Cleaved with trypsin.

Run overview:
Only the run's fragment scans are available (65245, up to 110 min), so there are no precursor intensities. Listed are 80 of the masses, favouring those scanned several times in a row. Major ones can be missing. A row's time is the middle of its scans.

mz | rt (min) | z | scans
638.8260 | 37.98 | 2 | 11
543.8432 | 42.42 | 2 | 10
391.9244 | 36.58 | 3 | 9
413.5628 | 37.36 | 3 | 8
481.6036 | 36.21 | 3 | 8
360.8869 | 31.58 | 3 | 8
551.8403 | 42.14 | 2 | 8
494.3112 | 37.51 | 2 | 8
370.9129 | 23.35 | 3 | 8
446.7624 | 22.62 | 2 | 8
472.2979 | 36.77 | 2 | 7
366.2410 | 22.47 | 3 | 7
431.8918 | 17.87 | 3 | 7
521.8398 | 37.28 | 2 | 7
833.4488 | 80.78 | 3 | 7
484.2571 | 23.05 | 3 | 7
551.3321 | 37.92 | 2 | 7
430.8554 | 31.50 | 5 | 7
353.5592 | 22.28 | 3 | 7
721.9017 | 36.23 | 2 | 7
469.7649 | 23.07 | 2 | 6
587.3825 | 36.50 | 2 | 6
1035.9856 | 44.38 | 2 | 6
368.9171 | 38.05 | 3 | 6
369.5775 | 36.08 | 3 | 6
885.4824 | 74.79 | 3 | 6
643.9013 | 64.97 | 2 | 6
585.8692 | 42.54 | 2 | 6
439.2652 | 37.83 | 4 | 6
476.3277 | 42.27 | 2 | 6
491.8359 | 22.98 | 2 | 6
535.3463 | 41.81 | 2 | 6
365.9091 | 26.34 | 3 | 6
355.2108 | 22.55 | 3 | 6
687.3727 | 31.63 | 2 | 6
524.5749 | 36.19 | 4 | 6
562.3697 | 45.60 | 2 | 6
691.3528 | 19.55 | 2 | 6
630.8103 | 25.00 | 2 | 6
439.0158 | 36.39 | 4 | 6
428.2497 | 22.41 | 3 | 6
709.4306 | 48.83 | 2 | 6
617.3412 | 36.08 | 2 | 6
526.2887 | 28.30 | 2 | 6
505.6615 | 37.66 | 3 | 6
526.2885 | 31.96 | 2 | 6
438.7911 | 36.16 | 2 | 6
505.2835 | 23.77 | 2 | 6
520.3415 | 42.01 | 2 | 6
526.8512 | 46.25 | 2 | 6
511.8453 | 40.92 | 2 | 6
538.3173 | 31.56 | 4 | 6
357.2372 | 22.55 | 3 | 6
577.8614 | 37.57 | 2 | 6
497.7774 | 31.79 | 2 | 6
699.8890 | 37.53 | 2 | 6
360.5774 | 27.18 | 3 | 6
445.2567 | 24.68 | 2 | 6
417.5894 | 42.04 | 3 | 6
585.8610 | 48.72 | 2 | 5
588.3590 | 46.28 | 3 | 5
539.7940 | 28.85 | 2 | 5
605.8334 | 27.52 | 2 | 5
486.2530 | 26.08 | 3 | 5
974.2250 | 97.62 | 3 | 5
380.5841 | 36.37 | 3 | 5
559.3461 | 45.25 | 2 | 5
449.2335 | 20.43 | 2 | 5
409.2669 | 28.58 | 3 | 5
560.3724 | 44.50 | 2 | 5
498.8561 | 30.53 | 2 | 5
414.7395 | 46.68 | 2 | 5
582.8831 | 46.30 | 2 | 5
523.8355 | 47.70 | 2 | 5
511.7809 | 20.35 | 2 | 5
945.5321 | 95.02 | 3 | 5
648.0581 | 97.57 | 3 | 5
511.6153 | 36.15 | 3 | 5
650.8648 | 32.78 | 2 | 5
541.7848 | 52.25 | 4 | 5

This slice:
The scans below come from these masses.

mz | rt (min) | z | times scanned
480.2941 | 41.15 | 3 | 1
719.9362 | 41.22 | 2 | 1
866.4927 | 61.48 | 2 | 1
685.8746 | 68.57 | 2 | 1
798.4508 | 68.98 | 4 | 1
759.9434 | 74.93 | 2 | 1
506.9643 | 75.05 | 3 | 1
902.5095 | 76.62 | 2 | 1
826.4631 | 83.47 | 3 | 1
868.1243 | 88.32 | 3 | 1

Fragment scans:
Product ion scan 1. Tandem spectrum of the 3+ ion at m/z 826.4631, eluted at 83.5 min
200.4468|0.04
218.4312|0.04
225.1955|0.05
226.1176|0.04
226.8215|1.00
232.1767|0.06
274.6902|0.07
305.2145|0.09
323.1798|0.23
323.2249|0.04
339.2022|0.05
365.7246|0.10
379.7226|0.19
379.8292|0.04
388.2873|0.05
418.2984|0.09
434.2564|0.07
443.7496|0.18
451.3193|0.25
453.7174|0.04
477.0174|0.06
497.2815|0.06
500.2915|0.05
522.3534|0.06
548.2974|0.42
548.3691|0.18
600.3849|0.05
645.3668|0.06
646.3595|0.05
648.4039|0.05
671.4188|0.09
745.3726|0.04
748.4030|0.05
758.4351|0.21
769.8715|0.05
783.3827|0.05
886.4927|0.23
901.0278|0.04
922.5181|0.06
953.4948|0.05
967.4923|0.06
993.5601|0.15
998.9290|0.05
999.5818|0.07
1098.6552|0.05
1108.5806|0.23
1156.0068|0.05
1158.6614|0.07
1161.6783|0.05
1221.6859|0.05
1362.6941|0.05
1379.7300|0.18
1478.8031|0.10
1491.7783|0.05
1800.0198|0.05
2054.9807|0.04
Match: (tmtpro)-ENPLQIVGTIN(deam)ANHALLAQR
ID confidence: near certain, 99%
Next best: none close
Peak identities: y5 at 600.3849, y6 +A at 671.4188, y8 +NH at 922.5181, y9 +A at 993.5601, y9^2 at 497.2815, y10 +N(deam) at 1108.5806, y11 +I at 1221.6859, y13 +GT at 1379.7300, y14 +V at 1478.8031, b1 +(tmtpro)-E at 434.2564, b2 +N at 548.2974, b4 +PL at 758.4351, b5 +Q at 886.4927, b6 +I at 999.5818, b7 +V at 1098.6552, y13-17 at 1362.6941, internal PLQ at 339.2022, tag ion at 305.2145

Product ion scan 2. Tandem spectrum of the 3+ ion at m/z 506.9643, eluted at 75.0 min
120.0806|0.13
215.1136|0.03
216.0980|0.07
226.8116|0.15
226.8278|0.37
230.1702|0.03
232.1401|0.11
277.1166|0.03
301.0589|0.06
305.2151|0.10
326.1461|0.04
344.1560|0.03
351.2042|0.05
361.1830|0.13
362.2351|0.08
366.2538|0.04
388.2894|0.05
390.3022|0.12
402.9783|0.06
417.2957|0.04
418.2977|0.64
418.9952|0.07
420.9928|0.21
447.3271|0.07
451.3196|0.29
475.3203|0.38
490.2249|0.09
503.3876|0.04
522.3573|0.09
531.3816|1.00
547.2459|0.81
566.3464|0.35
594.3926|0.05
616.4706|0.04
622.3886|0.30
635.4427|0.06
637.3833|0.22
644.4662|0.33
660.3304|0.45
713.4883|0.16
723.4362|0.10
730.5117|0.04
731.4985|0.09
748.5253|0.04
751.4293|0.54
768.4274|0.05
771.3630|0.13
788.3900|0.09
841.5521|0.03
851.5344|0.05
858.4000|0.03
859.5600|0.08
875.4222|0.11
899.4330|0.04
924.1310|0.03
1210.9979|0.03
Match: (tmtpro)-LILSQLGEEGR
ID confidence: near certain, 99%
Next best: none close
Peak identities: y2 +GR at 232.1401, y3 +E at 361.1830, y4 +E at 490.2249, y5 +G at 547.2459, y6 +L at 660.3304, y7 +Q at 788.3900, y8 +S at 875.4222, b1 +(tmtpro)-L at 418.2977, b2 +I at 531.3816, b3 +L at 644.4662, b4 +S at 731.4985, b5 +Q at 859.5600, y2-17 at 215.1136, y3-17 at 344.1560, y7-17 at 771.3630, y8-17 at 858.4000, b4-18 at 713.4883, b5-18 at 841.5521, a1 at 390.3022, a2 at 503.3876, a3 at 616.4706, internal SQ at 216.0980, tag ion at 305.2151
Probably co-isolated: (tmtpro)-GLFEMADK(tmtpro), charge 3, m/z 506.95; its peaks: y1 at 451.3196, b2 at 475.3203, y2 at 566.3464, b3 at 622.3886, y3 at 637.3833, b4 at 751.4293, y4 at 768.4274

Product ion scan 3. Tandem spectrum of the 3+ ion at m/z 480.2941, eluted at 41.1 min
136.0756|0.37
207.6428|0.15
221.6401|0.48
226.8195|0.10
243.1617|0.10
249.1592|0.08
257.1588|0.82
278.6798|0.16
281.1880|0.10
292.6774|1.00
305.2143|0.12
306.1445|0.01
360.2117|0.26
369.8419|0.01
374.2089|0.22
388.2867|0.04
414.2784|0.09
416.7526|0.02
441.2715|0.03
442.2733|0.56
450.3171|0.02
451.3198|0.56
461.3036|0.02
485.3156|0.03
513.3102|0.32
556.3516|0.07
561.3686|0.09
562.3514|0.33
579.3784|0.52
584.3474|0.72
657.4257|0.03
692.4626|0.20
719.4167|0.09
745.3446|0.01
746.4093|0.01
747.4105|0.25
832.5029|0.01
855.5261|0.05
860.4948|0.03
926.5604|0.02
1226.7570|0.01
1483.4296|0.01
Match: (tmtpro)-HAAYIQK(tmtpro)
ID confidence: near certain, 99%
Next best: none close
Peak identities: y1 +K(tmtpro) at 451.3198, y2 +Q at 579.3784, y3 +I at 692.4626, y4 +Y at 855.5261, y5 +A at 926.5604, b1 +(tmtpro)-H at 442.2733, b1^2 at 221.6401, b2 +A at 513.3102, b2^2 at 257.1588, b3 +A at 584.3474, b3^2 at 292.6774, b4 +Y at 747.4105, b4^2 at 374.2089, b5 +I at 860.4948, y2-18 at 561.3686, y2-17 at 562.3514, a1 at 414.2784, a2 at 485.3156, a3 at 556.3516, a4 at 719.4167, a5 at 832.5029, internal AAY at 306.1445, imm. Y at 136.0756, tag ion at 305.2143

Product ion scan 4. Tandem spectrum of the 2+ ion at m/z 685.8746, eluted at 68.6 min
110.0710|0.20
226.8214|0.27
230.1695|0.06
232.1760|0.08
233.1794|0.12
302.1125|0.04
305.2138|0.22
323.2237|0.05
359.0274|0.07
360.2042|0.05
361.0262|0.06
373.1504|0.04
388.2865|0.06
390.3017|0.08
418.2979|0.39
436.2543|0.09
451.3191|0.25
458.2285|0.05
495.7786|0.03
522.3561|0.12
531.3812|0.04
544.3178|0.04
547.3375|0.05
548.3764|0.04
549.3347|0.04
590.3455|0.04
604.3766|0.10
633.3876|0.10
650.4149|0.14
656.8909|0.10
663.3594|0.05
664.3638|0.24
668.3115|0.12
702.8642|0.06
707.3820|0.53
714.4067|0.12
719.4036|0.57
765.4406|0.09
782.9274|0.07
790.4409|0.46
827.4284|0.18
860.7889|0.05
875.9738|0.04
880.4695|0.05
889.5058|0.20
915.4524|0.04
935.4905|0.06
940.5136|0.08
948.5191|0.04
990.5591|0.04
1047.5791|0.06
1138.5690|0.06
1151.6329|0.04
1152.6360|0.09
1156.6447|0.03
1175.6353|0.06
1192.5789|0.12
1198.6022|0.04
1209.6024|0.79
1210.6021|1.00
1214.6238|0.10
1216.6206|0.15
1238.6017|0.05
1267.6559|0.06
Match: (tmtpro)-MIDYLQAGR
ID confidence: very likely, 90%
Next best: none close
Peak identities: y5 at 544.3178, y6 +Y at 707.3820, y8 +ID at 935.4905, b1 +(tmtpro)-M at 436.2543, b2 +I at 549.3347, b3 +D at 664.3638, b4 +Y at 827.4284, b5 +L at 940.5136, tag ion at 305.2138
Probably co-isolated: (tmtpro)-LWDAVTGQHDK(tmtpro)DDQAK(tmtpro), charge 4, m/z 685.63; its peaks: y1 at 451.3191, y2 at 522.3561, b2 at 604.3766, y3 at 650.4149, b3 at 719.4036, y4 at 765.4406, b4 at 790.4409, y5 at 880.4695, b5 at 889.5058, b6 at 990.5591, b7 at 1047.5791, b8 at 1175.6353

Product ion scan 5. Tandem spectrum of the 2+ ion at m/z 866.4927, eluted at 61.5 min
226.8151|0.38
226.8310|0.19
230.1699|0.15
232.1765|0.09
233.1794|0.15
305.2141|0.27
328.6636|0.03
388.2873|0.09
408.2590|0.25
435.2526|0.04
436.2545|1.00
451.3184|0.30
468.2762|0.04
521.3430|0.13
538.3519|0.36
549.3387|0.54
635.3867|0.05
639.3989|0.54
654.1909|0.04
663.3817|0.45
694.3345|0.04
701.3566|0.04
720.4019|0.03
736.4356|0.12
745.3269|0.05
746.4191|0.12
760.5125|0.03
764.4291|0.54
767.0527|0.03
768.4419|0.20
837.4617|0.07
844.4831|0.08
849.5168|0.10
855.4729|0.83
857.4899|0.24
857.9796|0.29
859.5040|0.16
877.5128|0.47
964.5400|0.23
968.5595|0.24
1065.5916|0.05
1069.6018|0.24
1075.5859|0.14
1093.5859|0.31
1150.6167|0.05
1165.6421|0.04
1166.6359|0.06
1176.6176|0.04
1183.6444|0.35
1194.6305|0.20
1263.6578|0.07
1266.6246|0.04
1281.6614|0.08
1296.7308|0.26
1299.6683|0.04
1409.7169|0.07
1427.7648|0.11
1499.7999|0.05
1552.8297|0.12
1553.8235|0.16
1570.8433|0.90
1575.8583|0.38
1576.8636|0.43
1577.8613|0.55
Match: (tmtpro)-MINTISETSK(tmtpro)
ID confidence: near certain, 99%
Next best: none close
Peak identities: y1 +K(tmtpro) at 451.3184, y2 +S at 538.3519, y3 +T at 639.3989, y4 +E at 768.4419, y5 +S at 855.4729, y6 +I at 968.5595, y7 +T at 1069.6018, y8 +N at 1183.6444, y9 +I at 1296.7308, b1 +(tmtpro)-M at 436.2545, b2 +I at 549.3387, b3 +N at 663.3817, b4 +T at 764.4291, b5 +I at 877.5128, b6 +S at 964.5400, b7 +E at 1093.5859, b8 +T at 1194.6305, b9 +S at 1281.6614, y5-18 at 837.4617, y8-18 at 1165.6421, b4-18 at 746.4191, b5-18 at 859.5040, b7-18 at 1075.5859, b8-18 at 1176.6176, b9-18 at 1263.6578, a1 at 408.2590, a2 at 521.3430, a3 at 635.3867, a4 at 736.4356, a5 at 849.5168, a7 at 1065.5916, a8 at 1166.6359, p-18^2 at 857.4899, p-17^2 at 857.9796, tag ion at 305.2141

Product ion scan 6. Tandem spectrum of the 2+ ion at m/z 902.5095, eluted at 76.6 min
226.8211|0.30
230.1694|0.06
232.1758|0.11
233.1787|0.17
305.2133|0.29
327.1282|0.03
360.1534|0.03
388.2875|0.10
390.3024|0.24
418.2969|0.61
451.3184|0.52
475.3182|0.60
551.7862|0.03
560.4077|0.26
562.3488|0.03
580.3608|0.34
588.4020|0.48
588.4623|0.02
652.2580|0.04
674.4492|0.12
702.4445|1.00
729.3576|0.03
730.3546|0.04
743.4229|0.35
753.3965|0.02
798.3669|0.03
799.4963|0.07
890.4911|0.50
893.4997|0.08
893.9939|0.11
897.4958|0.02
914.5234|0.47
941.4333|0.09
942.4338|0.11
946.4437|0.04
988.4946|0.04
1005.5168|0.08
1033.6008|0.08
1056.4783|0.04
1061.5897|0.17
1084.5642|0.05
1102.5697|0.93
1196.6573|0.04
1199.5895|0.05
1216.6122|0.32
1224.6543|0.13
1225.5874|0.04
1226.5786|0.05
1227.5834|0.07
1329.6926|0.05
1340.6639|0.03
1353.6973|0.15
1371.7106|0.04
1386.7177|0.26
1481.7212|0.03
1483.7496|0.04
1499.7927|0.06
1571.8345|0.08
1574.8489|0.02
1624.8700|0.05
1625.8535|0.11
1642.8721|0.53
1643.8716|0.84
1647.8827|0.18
Match: (tmtpro)-LGINPDFYEK(tmtpro)
ID confidence: near certain, 99%
Next best: none close
Peak identities: y1 +K(tmtpro) at 451.3184, y2 +E at 580.3608, y3 +Y at 743.4229, y4 +F at 890.4911, y5 +D at 1005.5168, y6 +P at 1102.5697, y6^2 at 551.7862, y7 +N at 1216.6122, y8 +I at 1329.6926, y9 +G at 1386.7177, b1 +(tmtpro)-L at 418.2969, b2 +G at 475.3182, b3 +I at 588.4020, b4 +N at 702.4445, b5 +P at 799.4963, b6 +D at 914.5234, b7 +F at 1061.5897, b8 +Y at 1224.6543, b9 +E at 1353.6973, y2-18 at 562.3488, y5-17 at 988.4946, y6-18 at 1084.5642, y7-17 at 1199.5895, b6-17 at 897.4958, a1 at 390.3024, a3 at 560.4077, a4 at 674.4492, a7 at 1033.6008, a8 at 1196.6573, p-18^2 at 893.4997, p-17^2 at 893.9939, internal NPD at 327.1282, internal PDF at 360.1534, internal PDFYE at 652.2580, tag ion at 305.2133

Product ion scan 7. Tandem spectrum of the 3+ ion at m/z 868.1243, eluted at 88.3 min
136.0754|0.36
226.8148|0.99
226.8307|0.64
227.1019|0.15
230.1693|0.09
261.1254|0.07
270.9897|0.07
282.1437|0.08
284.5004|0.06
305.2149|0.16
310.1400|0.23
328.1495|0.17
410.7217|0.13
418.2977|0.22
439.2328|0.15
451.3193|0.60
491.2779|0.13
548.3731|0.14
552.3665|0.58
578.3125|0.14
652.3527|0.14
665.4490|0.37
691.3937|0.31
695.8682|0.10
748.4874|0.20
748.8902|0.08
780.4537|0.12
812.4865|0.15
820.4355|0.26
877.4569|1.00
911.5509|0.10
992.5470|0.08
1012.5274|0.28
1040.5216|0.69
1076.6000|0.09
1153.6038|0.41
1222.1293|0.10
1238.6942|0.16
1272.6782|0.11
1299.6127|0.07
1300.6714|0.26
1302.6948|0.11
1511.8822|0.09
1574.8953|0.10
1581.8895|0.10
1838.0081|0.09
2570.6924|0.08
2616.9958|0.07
Match: (tmtpro)-ADSLEGYLFPETYM(ox)LTK(tmtpro)
ID confidence: near certain, 99%
Next best: none close
Peak identities: y1 +K(tmtpro) at 451.3193, y2 +T at 552.3665, y3 +L at 665.4490, y4 +M(ox) at 812.4865, y6 +TY at 1076.6000, y8 +PE at 1302.6948, b2 +(tmtpro)-AD at 491.2779, b3 +S at 578.3125, b4 +L at 691.3937, b5 +E at 820.4355, b6 +G at 877.4569, b7 +Y at 1040.5216, b8 +L at 1153.6038, b9 +F at 1300.6714, y4-64 at 748.4874, y5-64 at 911.5509, y8-64 at 1238.6942, a7 at 1012.5274, a9 at 1272.6782, internal PE at 227.1019, internal M(ox)L at 261.1254, internal PET-18 at 310.1400, internal PET at 328.1495, imm. Y at 136.0754, tag ion at 305.2149

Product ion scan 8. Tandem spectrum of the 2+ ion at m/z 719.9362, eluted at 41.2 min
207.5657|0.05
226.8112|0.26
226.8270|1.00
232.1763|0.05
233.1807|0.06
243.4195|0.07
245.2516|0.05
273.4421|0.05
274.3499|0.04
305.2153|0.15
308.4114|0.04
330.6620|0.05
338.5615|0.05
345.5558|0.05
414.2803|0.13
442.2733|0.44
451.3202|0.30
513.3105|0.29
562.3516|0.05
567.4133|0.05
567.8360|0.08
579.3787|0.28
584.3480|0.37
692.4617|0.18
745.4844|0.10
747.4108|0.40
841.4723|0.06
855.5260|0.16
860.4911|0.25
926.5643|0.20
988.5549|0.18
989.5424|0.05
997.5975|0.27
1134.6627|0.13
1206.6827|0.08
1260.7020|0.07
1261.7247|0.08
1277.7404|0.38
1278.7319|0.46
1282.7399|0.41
The same neutral mass as scan 3, in a different charge state and at about the same time. The peaks in common include that scan's b3, b4, b5, y1, y2, y3, y4 and y5.
Match: (tmtpro)-HAAYIQK(tmtpro)
ID confidence: near certain, 99%
Next best: none close
Peak identities: y1 +K(tmtpro) at 451.3202, y2 +Q at 579.3787, y3 +I at 692.4617, y4 +Y at 855.5260, y5 +A at 926.5643, y6 +A at 997.5975, b1 +(tmtpro)-H at 442.2733, b2 +A at 513.3105, b3 +A at 584.3480, b4 +Y at 747.4108, b5 +I at 860.4911, b6 +Q at 988.5549, y2-17 at 562.3516, a1 at 414.2803, tag ion at 305.2153

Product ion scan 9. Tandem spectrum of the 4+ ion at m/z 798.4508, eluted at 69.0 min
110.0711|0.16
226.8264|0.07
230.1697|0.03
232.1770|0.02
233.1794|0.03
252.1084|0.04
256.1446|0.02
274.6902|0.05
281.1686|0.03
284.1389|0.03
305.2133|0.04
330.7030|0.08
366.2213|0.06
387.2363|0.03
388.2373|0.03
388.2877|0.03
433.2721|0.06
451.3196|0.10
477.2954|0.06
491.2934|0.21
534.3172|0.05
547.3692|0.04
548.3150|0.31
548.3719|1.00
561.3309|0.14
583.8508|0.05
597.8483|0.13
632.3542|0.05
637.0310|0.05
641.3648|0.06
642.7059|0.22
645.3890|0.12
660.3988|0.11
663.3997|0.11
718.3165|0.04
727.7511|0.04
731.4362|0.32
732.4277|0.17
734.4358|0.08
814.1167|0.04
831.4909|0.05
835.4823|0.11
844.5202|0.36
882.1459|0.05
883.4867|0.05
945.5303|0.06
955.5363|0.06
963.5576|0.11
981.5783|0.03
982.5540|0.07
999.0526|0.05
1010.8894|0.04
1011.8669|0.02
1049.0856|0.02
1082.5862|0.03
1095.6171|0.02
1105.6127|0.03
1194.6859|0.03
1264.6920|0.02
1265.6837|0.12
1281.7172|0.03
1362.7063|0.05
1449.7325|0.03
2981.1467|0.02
Match: (tmtpro)-QQVALHNVSPK(tmtpro)DPWFTADPK(tmtpro)
ID confidence: likely, 65%
Next best: (tmtpro)-QQVAIHNVSPK(tmtpro)DPWFTADPK(tmtpro) [long shot, 35%]
Peak identities (top candidate): y1 +K(tmtpro) at 451.3196, y2 +P at 548.3719, y2^2 at 274.6902, y3 +D at 663.3997, y4 +A at 734.4358, y5 +T at 835.4823, y6 +F at 982.5540, y8 +PW at 1265.6837, y11^2 +PK(tmtpro)D at 955.5363, y12^2 +S at 999.0526, y14^2 +NV at 1105.6127, b1 +(tmtpro)-Q at 433.2721, b2 +Q at 561.3309, b3 +V at 660.3988, b4 +A at 731.4362, b5 +L at 844.5202, b6 +H at 981.5783, b6^2 at 491.2934, b7 +N at 1095.6171, b7^2 at 548.3150, b8 +V at 1194.6859, b8^2 at 597.8483, b9 +S at 1281.7172, b9^2 at 641.3648, b12^2 +PK(tmtpro)D at 963.5576, b12^3 at 642.7059, b17^2 at 1264.6920, y3-18 at 645.3890, y9-18 at 1362.7063, b9-18^2 at 632.3542, internal HN at 252.1084, internal PW-28 at 256.1446, internal PW at 284.1389, internal PWFTAD at 718.3165, imm. H at 110.0711, tag ion at 305.2133

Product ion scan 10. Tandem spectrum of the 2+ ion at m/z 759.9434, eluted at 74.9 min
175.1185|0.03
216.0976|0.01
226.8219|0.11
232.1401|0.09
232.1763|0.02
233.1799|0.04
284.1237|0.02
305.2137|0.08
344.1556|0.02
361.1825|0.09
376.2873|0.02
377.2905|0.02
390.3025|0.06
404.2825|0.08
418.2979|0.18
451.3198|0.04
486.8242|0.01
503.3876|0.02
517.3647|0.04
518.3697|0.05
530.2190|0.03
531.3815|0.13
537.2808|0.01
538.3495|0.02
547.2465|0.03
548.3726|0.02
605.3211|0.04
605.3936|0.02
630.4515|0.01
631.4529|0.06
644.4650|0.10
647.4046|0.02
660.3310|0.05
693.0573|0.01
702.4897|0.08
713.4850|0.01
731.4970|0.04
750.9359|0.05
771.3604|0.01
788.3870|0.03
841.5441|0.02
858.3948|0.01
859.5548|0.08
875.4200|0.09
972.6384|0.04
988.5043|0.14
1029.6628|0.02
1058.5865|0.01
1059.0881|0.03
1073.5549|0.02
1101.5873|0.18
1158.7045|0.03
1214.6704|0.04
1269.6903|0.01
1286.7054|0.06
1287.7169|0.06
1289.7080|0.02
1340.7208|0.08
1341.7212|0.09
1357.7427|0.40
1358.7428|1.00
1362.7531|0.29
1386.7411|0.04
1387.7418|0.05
The same neutral mass as scan 2, at another charge and at about the same time. Recurring here: that scan's b4, b5, y2, y3, y5, y6, y7 and y8.
Match: (tmtpro)-LILSQLGEEGR
ID confidence: near certain, 99%
Next best: none close
Peak identities: y1 +R at 175.1185, y2 +G at 232.1401, y3 +E at 361.1825, y5 +GE at 547.2465, y6 +L at 660.3310, y7 +Q at 788.3870, y8 +S at 875.4200, y9 +L at 988.5043, y10 +I at 1101.5873, b1 +(tmtpro)-L at 418.2979, b2 +I at 531.3815, b3 +L at 644.4650, b4 +S at 731.4970, b5 +Q at 859.5548, b6 +L at 972.6384, b7 +G at 1029.6628, b8 +E at 1158.7045, y3-17 at 344.1556, y5-17 at 530.2190, y7-17 at 771.3604, y8-17 at 858.3948, b4-18 at 713.4850, b5-18 at 841.5441, a1 at 390.3025, a2 at 503.3876, p-18^2 at 750.9359, tag ion at 305.2137

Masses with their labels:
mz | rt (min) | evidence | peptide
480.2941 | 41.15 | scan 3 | (tmtpro)-HAAYIQK(tmtpro)
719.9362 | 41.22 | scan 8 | (tmtpro)-HAAYIQK(tmtpro)
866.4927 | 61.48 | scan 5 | (tmtpro)-MINTISETSK(tmtpro)
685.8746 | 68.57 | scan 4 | (tmtpro)-MIDYLQAGR
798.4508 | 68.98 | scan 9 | (tmtpro)-QQVALHNVSPK(tmtpro)DPWFTADPK(tmtpro) (I or L uncertain)
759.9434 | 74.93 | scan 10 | (tmtpro)-LILSQLGEEGR
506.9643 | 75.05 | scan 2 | (tmtpro)-LILSQLGEEGR
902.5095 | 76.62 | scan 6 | (tmtpro)-LGINPDFYEK(tmtpro)
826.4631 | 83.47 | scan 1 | (tmtpro)-ENPLQIVGTIN(deam)ANHALLAQR
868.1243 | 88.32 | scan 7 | (tmtpro)-ADSLEGYLFPETYM(ox)LTK(tmtpro)